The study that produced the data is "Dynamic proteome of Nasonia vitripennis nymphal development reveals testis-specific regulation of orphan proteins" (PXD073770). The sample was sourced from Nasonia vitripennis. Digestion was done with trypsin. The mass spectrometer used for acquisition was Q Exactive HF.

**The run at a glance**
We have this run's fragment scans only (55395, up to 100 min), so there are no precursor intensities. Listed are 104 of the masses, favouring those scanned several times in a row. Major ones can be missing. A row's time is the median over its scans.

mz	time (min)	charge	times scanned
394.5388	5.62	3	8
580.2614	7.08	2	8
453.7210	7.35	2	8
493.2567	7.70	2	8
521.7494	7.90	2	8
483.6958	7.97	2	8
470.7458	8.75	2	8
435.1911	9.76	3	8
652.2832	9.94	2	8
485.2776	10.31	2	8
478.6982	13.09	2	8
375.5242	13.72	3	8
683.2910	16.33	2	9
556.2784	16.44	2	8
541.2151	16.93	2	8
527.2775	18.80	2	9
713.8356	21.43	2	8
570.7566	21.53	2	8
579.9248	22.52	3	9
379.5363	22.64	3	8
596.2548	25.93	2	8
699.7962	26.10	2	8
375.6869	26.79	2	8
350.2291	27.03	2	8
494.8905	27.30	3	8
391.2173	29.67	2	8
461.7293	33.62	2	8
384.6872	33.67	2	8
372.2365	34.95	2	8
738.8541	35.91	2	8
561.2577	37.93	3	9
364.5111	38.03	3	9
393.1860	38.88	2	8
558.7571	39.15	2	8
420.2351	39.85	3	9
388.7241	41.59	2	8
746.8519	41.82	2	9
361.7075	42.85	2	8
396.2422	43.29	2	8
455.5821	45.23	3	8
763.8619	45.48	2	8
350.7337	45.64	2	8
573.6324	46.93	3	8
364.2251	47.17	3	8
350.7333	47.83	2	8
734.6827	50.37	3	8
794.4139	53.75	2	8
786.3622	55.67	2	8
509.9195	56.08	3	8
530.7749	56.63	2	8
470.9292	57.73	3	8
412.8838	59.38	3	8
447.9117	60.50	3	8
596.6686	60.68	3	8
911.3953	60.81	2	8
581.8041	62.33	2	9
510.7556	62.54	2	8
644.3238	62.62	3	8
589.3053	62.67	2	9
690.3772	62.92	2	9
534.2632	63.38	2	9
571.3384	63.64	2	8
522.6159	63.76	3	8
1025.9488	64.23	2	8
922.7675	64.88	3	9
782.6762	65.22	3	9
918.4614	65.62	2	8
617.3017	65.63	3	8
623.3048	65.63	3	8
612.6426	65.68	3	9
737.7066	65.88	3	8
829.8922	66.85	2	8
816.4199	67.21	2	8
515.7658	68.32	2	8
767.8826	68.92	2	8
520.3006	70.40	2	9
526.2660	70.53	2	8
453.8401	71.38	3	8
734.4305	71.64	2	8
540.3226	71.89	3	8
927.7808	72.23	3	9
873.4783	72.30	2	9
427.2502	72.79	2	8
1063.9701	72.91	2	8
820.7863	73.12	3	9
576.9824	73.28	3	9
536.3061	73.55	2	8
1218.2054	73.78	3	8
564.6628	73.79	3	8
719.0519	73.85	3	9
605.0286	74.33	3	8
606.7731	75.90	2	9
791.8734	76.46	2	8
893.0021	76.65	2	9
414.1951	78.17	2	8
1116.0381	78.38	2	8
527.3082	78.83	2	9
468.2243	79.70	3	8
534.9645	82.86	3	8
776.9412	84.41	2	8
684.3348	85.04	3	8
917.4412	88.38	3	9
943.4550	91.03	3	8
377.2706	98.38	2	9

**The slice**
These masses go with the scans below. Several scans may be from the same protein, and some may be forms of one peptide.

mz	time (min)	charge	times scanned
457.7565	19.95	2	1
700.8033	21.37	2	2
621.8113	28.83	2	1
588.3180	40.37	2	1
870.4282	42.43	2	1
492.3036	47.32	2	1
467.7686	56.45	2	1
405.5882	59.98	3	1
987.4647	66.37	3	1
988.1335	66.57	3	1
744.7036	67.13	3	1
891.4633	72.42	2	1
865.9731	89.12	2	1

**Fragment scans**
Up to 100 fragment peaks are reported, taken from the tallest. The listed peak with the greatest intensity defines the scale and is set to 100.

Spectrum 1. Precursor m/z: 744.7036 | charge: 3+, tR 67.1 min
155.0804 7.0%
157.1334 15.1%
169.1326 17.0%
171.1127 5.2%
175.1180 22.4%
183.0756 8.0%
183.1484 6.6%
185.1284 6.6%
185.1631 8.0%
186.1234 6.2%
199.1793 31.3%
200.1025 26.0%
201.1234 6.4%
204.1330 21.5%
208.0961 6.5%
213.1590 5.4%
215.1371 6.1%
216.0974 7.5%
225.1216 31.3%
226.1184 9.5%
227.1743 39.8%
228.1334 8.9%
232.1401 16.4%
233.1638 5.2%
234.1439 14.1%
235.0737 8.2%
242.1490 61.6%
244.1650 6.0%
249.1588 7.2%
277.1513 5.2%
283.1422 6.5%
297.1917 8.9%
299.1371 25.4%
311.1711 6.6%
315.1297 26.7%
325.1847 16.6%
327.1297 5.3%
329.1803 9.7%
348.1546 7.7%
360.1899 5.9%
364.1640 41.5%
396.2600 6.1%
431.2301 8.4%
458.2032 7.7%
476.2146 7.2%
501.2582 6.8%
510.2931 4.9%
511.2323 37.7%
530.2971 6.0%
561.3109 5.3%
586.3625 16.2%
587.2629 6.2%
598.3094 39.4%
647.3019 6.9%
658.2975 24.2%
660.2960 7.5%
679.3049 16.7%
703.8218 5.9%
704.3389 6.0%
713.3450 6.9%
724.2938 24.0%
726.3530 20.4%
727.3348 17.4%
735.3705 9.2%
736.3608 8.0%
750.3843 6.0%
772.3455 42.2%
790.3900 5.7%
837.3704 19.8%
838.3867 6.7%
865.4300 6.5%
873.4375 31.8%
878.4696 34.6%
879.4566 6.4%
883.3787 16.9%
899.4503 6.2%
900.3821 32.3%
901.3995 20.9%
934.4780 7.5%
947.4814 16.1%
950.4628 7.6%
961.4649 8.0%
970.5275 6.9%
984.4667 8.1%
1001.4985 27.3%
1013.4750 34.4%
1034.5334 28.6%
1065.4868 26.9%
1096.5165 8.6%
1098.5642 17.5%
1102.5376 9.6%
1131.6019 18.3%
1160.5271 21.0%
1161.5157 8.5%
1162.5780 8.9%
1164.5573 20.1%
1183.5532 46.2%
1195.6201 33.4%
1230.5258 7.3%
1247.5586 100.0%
ID: AQDVEAFYLPPHGSALIM(ox)EK
Conf.: likely
From: acid phosphatase (A0A7M7Q6L3), if the peptide is right
Fragment annotation:
183.08  b2-NH3
200.10  b2
315.13  b3
325.18  y5(2+)
501.26  y9(2+)
598.31  y11(2+)
704.34  b13-H2O(2+)
713.35  b13(2+)
790.39  y7-NH3
984.47  y9-NH3
1001.50  y9
1098.56  y10
1195.62  y11
Probable second peptide in the scan: IQSM(ox)LQNFFC(cam)GK (2+), giving y2 204.13, b2 242.15, b3 329.18, y3 364.16, b4 476.21, y4 511.23, y5 658.30, y6 772.35, y9 1160.53, y10 1247.56

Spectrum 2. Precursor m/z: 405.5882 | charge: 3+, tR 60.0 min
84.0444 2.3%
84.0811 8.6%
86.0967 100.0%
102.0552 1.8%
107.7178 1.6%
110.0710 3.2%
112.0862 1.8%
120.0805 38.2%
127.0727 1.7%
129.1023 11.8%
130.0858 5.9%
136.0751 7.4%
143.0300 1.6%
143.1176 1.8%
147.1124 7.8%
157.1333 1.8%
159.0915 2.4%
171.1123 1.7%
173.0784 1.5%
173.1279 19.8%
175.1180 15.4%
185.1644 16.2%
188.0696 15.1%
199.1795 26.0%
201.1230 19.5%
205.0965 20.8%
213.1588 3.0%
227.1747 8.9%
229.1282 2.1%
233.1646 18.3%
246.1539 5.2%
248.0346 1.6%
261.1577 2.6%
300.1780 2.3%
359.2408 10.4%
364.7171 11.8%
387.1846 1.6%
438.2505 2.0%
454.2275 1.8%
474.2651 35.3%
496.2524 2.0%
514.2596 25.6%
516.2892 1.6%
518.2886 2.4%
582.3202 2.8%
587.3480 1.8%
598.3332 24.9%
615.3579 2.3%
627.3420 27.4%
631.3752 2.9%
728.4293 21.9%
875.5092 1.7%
ID: LILFPLNEKK
Conf.: near certain
From: 60S ribosomal protein L13 (100116342, K7IV97)
Fragment annotation:
84.04  E-H2O immonium
84.08  K-NH3 immonium
86.10  L/I immonium
102.06  E immonium
120.08  F immonium
129.10  y1-H2O
130.09  y1-NH3
147.11  y1
199.18  a2
227.17  b2
233.16  internal LF-CO
261.16  internal LF
364.72  y6(2+)
438.25  y7(2+)
454.23  internal PLNE
518.29  y4
582.32  internal PLNEK
631.38  y5
728.43  y6
Probable second peptide in the scan: ERLDLIDIAR (3+), giving y1 175.12, y2 246.15, y3 359.24, y4 474.27, b4 514.26, y5 587.35, b5 627.34

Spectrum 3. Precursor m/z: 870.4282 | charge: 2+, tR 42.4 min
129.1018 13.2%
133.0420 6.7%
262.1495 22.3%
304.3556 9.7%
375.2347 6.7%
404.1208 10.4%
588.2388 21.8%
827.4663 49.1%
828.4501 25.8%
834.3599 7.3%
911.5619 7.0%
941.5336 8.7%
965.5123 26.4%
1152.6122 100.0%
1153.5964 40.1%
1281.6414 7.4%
ID: LAC(cam)NEPNNPNQLISR
Conf.: very likely
From: Malonyl-CoA decarboxylase (100120093, A0A7M7ITW5)
Fragment annotation:
133.04  C(cam) immonium
262.15  y2
375.23  y3
404.12  internal C(cam)NE
588.24  b5
827.47  y7
941.53  y8
1152.61  y10
1281.64  y11

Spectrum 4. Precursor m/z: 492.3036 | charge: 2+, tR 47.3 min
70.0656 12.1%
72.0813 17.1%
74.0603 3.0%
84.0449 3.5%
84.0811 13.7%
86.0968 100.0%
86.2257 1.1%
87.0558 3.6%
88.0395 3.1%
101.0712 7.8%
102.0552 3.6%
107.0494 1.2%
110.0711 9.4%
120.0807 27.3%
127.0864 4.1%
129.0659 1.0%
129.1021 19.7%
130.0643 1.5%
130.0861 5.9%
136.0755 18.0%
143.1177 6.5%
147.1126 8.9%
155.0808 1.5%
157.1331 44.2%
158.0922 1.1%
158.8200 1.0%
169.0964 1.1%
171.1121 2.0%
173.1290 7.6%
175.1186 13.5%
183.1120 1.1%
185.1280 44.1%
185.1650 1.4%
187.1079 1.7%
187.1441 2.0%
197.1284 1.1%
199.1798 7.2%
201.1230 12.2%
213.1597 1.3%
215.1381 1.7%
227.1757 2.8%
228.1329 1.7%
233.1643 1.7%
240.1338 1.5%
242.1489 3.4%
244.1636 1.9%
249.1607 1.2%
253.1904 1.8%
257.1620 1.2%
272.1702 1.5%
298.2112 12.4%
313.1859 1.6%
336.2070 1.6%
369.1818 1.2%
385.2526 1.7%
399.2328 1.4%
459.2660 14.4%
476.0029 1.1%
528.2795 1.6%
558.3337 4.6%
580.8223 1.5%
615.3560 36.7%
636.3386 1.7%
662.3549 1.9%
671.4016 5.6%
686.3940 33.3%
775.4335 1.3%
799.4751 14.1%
ID: ALLAGVGQVR
Conf.: near certain
From: Vinculin (A0A7M7QLC9)
Fragment annotation:
72.08  V immonium
84.04  Q-NH3 immonium
86.10  L/I immonium
101.07  Q immonium
129.07  internal AG
157.13  a2
158.09  y1-NH3
175.12  y1
185.13  b2
199.18  internal LL-CO
227.18  internal LL
228.13  internal QV
242.15  internal LAG
257.16  y2-NH3
298.21  b3
459.27  y4
558.33  y5
615.36  y6
686.39  y7
799.48  y8

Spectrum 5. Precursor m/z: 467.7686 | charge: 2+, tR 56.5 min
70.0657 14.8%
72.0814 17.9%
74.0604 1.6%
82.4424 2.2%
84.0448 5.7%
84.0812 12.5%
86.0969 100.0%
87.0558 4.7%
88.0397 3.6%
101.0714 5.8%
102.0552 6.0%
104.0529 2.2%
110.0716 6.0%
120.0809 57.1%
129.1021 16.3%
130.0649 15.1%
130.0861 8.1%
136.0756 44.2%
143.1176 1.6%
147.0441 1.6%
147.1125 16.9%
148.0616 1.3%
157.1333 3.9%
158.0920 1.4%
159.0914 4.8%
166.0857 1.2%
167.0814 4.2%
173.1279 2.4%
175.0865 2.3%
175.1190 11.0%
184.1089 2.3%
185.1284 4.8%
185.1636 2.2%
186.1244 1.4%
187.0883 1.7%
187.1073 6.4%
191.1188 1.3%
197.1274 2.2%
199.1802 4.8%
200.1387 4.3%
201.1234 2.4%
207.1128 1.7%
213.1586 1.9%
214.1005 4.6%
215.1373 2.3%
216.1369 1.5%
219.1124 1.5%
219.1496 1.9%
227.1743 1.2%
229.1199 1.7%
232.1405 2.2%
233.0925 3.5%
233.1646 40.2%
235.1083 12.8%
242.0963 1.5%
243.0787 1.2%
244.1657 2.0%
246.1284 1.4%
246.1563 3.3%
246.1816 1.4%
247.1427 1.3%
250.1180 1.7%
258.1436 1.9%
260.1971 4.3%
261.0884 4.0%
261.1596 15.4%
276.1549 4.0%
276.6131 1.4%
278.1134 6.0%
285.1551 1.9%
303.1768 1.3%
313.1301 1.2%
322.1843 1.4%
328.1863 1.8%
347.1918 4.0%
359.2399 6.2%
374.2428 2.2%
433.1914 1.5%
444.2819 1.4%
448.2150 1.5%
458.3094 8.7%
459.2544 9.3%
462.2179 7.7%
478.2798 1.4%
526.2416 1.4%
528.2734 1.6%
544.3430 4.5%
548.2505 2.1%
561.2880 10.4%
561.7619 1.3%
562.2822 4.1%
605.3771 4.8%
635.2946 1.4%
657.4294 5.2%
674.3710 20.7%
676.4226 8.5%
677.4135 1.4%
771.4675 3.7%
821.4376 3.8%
ID: LFLVDAEK
Conf.: very likely
From: Carboxylic ester hydrolase (A0A7M6UVI2)
Fragment annotation:
72.08  V immonium
84.04  E-H2O immonium
84.08  K-NH3 immonium
86.10  L/I immonium
88.04  D immonium
102.06  E immonium
120.08  F immonium
129.10  y1-H2O
130.09  y1-NH3
147.11  y1
185.16  internal LV-CO
213.16  internal LV
233.16  a2
258.14  y2-H2O
261.16  b2
276.15  y2
328.19  internal LVD
347.19  y3
374.24  b3
459.25  precursor-NH3(2+)
462.22  y4
561.29  y5
674.37  y6
821.44  y7

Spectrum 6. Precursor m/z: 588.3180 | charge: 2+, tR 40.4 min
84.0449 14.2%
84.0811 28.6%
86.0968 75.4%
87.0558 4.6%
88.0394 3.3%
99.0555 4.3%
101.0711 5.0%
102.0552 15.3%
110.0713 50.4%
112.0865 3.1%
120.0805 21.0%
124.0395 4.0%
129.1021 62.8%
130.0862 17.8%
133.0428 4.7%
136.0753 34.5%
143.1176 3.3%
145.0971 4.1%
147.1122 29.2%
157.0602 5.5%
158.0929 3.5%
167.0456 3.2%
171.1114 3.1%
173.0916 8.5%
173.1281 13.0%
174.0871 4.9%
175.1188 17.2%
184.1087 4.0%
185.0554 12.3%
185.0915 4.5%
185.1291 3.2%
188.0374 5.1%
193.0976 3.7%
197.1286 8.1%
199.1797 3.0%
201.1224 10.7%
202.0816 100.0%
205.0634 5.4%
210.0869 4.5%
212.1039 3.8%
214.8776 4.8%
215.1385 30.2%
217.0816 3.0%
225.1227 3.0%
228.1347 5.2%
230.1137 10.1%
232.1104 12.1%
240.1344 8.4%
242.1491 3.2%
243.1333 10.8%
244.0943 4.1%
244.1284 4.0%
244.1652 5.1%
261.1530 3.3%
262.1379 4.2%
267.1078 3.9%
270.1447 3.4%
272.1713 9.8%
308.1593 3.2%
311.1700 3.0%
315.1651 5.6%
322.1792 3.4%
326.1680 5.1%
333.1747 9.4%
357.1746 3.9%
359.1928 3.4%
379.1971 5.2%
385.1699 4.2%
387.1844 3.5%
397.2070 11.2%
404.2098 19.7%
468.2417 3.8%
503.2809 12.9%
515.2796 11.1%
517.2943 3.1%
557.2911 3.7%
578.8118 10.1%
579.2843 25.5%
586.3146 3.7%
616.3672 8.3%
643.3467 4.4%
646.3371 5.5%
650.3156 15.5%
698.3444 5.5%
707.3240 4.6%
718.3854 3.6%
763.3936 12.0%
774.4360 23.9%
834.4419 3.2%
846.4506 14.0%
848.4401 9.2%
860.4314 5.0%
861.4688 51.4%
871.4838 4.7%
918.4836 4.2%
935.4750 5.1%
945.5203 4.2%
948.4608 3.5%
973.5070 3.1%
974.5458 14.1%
ID: SNISSAIVAADK
Conf.: near certain
From: Vinculin (A0A7M7QLC9)
Fragment annotation:
84.08  K-NH3 immonium
86.10  L/I immonium
87.06  N immonium
88.04  D immonium
129.10  y1-H2O
130.09  y1-NH3
147.11  y1
174.09  a2
185.06  b2-NH3
202.08  b2
242.15  internal VAA
244.13  y2-H2O
262.14  y2
315.17  b3
333.17  y3
357.17  internal VAAD
359.19  internal ISSA
385.17  b4-NH3
387.18  y4-NH3
404.21  y4
503.28  y5
616.37  y6
774.44  y8
861.47  y9
974.55  y10

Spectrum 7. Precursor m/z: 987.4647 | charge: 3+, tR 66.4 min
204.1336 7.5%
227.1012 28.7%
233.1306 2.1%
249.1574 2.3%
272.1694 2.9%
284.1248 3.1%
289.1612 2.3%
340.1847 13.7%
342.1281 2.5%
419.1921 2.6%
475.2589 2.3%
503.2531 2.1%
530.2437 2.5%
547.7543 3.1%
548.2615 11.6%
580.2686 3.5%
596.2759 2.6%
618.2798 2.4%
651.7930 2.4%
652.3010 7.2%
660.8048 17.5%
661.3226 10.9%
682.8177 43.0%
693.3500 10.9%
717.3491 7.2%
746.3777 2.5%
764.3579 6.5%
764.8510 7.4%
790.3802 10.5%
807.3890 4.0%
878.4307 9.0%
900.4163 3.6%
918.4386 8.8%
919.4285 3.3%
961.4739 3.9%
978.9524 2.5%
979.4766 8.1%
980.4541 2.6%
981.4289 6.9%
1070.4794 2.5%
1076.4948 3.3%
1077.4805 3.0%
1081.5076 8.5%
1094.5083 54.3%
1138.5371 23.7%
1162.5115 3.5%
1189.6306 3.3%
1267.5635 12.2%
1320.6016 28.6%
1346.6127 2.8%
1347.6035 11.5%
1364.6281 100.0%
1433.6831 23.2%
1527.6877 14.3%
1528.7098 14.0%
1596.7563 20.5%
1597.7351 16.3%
ID: IEAEHINATDPELYPEGYQELTNEGK
Conf.: near certain
From: acid phosphatase (A0A7M7Q6L3)
Fragment annotation:
204.13  y2
227.10  internal PE
284.12  internal PEG
340.18  internal PEL
342.13  internal DPE
530.24  y5-H2O
547.75  b10(2+)
548.26  y5
580.27  b5
596.28  b11(2+)
651.79  b12-H2O(2+)
652.30  b12-NH3(2+)
660.80  b12(2+)
682.82  y12(2+)
693.35  b6
717.35  b13(2+)
764.36  y13(2+)
790.38  y7
807.39  b7
878.43  b8
918.44  y8
961.47  b9-H2O
979.48  b9
1076.49  b10-H2O
1077.48  y19(2+)
1081.51  y9
1094.51  b10
1138.54  y10
1267.56  y11
1320.60  b12
1346.61  y12-H2O
1347.60  y12-NH3
1364.63  y12
1433.68  b13
1527.69  y13
1596.76  b14

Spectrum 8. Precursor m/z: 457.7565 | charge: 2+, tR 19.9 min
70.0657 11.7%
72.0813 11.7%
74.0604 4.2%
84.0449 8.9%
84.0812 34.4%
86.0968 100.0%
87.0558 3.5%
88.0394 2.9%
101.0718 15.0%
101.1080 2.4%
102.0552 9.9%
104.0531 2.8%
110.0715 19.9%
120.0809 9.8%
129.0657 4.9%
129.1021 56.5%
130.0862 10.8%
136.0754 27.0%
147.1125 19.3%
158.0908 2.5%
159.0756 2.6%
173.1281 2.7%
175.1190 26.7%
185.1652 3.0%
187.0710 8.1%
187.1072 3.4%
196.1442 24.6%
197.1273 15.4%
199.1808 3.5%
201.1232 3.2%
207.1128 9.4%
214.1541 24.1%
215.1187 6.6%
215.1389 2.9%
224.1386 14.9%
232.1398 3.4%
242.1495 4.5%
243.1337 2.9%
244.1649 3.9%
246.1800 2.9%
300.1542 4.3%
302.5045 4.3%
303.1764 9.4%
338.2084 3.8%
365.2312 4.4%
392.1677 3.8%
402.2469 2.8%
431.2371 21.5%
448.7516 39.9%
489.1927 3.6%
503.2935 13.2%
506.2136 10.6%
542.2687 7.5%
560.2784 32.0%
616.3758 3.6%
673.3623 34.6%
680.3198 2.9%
ID: QIIEQAGR
Conf.: near certain
From: Vinculin (A0A7M7QLC9)
Fragment annotation:
84.04  E-H2O immonium
86.10  L/I immonium
101.07  a1
102.06  E immonium
129.07  internal AG
158.09  y1-NH3
175.12  y1
214.15  a2
215.14  internal IE-CO
224.14  b2-H2O
232.14  y2
242.15  b2
243.13  internal IE
303.18  y3
338.21  b3-NH3
431.24  y4
448.75  precursor-H2O(2+)
542.27  y5-H2O
560.28  y5
673.36  y6

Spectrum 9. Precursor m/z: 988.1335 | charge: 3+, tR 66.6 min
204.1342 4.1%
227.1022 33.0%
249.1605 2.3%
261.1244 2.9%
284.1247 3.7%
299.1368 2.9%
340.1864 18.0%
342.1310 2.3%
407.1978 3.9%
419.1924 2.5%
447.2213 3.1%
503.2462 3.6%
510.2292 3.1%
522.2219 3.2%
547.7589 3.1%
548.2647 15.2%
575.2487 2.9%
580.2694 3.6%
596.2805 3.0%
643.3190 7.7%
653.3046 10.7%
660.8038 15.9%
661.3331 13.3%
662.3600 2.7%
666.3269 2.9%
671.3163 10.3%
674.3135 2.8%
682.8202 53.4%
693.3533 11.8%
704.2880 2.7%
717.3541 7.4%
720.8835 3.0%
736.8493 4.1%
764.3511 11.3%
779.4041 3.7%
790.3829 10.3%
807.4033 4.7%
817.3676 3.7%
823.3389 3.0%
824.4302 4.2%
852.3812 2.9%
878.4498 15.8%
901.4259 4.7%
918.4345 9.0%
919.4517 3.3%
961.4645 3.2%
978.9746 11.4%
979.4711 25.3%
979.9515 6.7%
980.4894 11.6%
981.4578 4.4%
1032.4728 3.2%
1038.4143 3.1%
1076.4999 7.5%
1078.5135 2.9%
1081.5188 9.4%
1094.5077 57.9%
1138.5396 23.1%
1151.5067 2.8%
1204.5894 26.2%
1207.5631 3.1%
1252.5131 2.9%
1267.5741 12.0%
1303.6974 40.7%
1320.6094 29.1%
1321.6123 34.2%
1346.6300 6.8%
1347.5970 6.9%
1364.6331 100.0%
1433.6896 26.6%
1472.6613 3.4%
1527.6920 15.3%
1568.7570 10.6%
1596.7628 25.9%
ID: IEAEHINATDPELYPEGYQELTNEGK via the M+2 peak
Conf.: near certain
From: acid phosphatase (A0A7M7Q6L3)
Fragment annotation:
204.13  y2
227.10  internal PE
261.12  internal YP
284.12  internal PEG
340.19  internal PEL
342.13  internal DPE
447.22  y4
503.25  internal PELY
547.76  b10(2+)
548.26  y5
575.25  internal PEGYQ
580.27  b5
596.28  b11(2+)
660.80  b12(2+)
674.31  y12-NH3(2+)
682.82  y12(2+)
693.35  b6
704.29  internal PEGYQE
717.35  b13(2+)
764.35  y13(2+)
779.40  a7
790.38  y7
807.40  b7
878.45  b8
901.43  y8-NH3
918.43  y8
961.46  b9-H2O
979.47  b9
981.46  precursor-H2O(3+)
1076.50  b10-H2O
1081.52  y9
1094.51  b10
1138.54  y10
1267.57  y11
1320.61  b12
1321.61  b12 isotope
1346.63  y12-H2O
1347.60  y12-NH3
1364.63  y12
1433.69  b13
1527.69  y13
1568.76  a14
1596.76  b14

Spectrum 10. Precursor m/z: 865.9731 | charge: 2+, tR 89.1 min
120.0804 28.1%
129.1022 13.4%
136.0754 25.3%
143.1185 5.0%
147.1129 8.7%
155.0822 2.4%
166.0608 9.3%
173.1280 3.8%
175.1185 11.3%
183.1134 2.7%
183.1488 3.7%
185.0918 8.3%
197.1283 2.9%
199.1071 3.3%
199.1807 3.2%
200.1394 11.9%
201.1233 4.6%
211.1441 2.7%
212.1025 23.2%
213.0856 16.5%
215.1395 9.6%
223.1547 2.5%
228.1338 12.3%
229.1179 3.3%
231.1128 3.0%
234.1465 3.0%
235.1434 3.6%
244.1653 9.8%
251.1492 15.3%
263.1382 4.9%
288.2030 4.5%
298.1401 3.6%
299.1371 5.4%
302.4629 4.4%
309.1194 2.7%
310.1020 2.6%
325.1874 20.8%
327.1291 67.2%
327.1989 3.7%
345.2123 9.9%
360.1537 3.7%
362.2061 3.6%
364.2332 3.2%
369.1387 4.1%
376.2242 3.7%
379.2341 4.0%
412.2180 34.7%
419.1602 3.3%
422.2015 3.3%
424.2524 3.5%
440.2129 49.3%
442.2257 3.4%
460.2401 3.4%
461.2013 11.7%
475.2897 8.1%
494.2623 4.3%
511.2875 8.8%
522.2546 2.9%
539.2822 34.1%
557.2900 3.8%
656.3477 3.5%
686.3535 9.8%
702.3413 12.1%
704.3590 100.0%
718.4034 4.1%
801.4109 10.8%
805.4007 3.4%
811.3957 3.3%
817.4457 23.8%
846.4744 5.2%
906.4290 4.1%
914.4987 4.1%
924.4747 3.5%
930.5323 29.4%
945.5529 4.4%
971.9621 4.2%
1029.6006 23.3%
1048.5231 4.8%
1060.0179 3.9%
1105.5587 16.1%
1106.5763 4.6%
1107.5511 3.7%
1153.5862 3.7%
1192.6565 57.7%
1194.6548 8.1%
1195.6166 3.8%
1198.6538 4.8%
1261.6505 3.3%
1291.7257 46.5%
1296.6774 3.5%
ID: DPNIVYVLIPFDTPK
Conf.: near certain
From: acid phosphatase (A0A7M7Q6L3)
Fragment annotation:
120.08  F immonium
129.10  y1-H2O
136.08  Y immonium
147.11  y1
183.15  internal IP-CO
185.09  a2
199.11  internal TP
200.14  internal NI-CO
211.14  internal IP
212.10  internal PN
213.09  b2
228.13  internal NI
235.14  internal VY-CO
244.17  y2
263.14  internal VY
299.14  a3
309.12  b3-H2O
310.10  b3-NH3
325.19  internal PNI
327.13  b3
327.20  y3-H2O
345.21  y3
360.15  internal PFD
362.21  internal VYV
376.22  internal IVY
412.22  a4
422.20  b4-H2O
424.25  internal PNIV
440.21  b4
442.23  y4-H2O
460.24  y4
461.20  internal PFDT
475.29  internal IVYV
511.29  a5
522.25  b5-NH3
539.28  b5
686.35  y6-H2O
702.34  b6
704.36  y6
801.41  b7
817.45  y7
914.50  b8
930.53  y8
1029.60  y9
1192.66  y10
1291.73  y11
Probable second peptide in the scan: IHINPGMFTAAFTTAVIYREDTK (3+), giving b2 251.15, b3 364.23, y6 811.40, y7 924.47, b11 1153.59, y11 1296.68

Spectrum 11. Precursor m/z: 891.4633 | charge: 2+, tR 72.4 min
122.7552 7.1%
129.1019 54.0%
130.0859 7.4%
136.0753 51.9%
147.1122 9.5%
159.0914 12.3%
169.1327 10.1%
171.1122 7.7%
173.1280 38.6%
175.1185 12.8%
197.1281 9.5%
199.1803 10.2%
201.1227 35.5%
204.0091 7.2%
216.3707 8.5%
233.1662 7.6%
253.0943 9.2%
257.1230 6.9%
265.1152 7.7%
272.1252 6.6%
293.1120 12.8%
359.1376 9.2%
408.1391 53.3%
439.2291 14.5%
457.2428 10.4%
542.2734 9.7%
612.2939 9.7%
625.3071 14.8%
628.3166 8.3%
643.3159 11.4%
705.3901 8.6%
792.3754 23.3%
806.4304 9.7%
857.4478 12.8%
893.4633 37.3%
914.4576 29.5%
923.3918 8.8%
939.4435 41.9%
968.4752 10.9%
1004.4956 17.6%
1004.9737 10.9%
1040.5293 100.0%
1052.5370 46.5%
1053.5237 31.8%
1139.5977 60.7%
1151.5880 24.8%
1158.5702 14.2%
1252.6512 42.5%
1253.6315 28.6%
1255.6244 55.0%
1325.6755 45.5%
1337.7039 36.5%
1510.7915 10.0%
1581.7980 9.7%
ID: TVAGGAWVFSTTTAASVR
Conf.: near certain
From: 60S ribosomal protein L37a (100118269, A0A7M7IUW2)
Fragment annotation:
159.09  W immonium
173.13  a2
175.12  y1
201.12  b2
257.12  internal AGGA
439.23  b6-H2O
457.24  b6
625.31  b7-H2O
643.32  b7
705.39  y7
806.43  y8
893.46  y9
1040.53  y10
1139.60  y11
1325.68  y12
1581.80  y16

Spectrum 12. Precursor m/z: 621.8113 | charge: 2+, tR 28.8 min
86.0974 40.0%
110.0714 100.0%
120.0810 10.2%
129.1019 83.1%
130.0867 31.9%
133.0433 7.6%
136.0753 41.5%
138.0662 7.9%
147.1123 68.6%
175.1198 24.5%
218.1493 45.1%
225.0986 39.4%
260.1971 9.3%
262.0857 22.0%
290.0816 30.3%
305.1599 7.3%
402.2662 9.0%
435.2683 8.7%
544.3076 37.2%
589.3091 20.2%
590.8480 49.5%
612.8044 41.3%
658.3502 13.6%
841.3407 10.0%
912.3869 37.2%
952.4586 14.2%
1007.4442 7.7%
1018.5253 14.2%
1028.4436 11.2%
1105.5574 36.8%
ID: HSVLC(cam)EDAIAK
Conf.: near certain
From: Vinculin (A0A7M7QLC9)
Fragment annotation:
86.10  L/I immonium
110.07  H immonium
129.10  y1-H2O
130.09  y1-NH3
133.04  C(cam) immonium
147.11  y1
218.15  y2
225.10  b2
262.09  internal C(cam)E-CO
290.08  internal C(cam)E
402.27  y4
612.80  precursor-H2O(2+)
841.34  b7
912.39  b8
1007.44  b9-H2O
1018.53  y9
1105.56  y10

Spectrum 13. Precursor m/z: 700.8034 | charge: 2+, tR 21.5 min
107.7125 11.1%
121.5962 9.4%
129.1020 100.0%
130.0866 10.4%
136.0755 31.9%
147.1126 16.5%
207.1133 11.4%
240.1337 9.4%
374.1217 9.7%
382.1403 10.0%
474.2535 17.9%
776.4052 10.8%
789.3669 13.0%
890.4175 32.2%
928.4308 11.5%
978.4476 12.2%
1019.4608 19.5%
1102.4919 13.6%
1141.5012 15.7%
ID: YAM(ox)ETNDNLGEK
Conf.: very likely
From: Carboxylic ester hydrolase (A0A7M6UVI2)
Fragment annotation:
129.10  y1-H2O
130.09  y1-NH3
136.08  Y immonium
147.11  y1
207.11  a2
382.14  b3
789.37  y7
890.42  y8
1019.46  y9
1102.49  y10-CH4SO

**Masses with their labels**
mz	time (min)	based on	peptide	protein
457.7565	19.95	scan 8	QIIEQAGR	Vinculin (A0A7M7QLC9)
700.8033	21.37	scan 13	YAM(ox)ETNDNLGEK	Carboxylic ester hydrolase (A0A7M6UVI2)
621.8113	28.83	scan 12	HSVLC(cam)EDAIAK	Vinculin (A0A7M7QLC9)
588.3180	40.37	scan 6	SNISSAIVAADK	Vinculin (A0A7M7QLC9)
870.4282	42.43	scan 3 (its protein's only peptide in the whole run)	LAC(cam)NEPNNPNQLISR	Malonyl-CoA decarboxylase (A0A7M7ITW5) (rests on one peptide)
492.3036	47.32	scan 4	ALLAGVGQVR	Vinculin (A0A7M7QLC9)
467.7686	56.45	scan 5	LFLVDAEK	Carboxylic ester hydrolase (A0A7M6UVI2)
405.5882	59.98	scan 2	LILFPLNEKK	60S ribosomal protein L13 (K7IV97)
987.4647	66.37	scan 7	IEAEHINATDPELYPEGYQELTNEGK	acid phosphatase (A0A7M7Q6L3)
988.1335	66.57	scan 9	IEAEHINATDPELYPEGYQELTNEGK via the M+2 peak	acid phosphatase (A0A7M7Q6L3)
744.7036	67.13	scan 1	AQDVEAFYLPPHGSALIM(ox)EK (uncertain)	acid phosphatase (A0A7M7Q6L3), if the peptide is right
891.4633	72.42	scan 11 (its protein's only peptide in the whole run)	TVAGGAWVFSTTTAASVR	60S ribosomal protein L37a (A0A7M7IUW2) (rests on one peptide)
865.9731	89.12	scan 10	DPNIVYVLIPFDTPK	acid phosphatase (A0A7M7Q6L3)

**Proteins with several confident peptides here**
- Scans 4, 6, 8 and 12: 4 peptides of Vinculin (A0A7M7QLC9). These scans cover residues 300-307, 365-376, 627-637 and 717-726 of its 988 residues.
- Scans 5 and 13: 2 peptides of Carboxylic ester hydrolase (A0A7M6UVI2). These scans cover residues 412-419 and 528-539 of its 560 residues.
- Scans 7, 9 and 10: 2 peptides of acid phosphatase (A0A7M7Q6L3). These scans cover residues 47-72 and 138-152 of its 373 residues. Scan 1 may belong here too.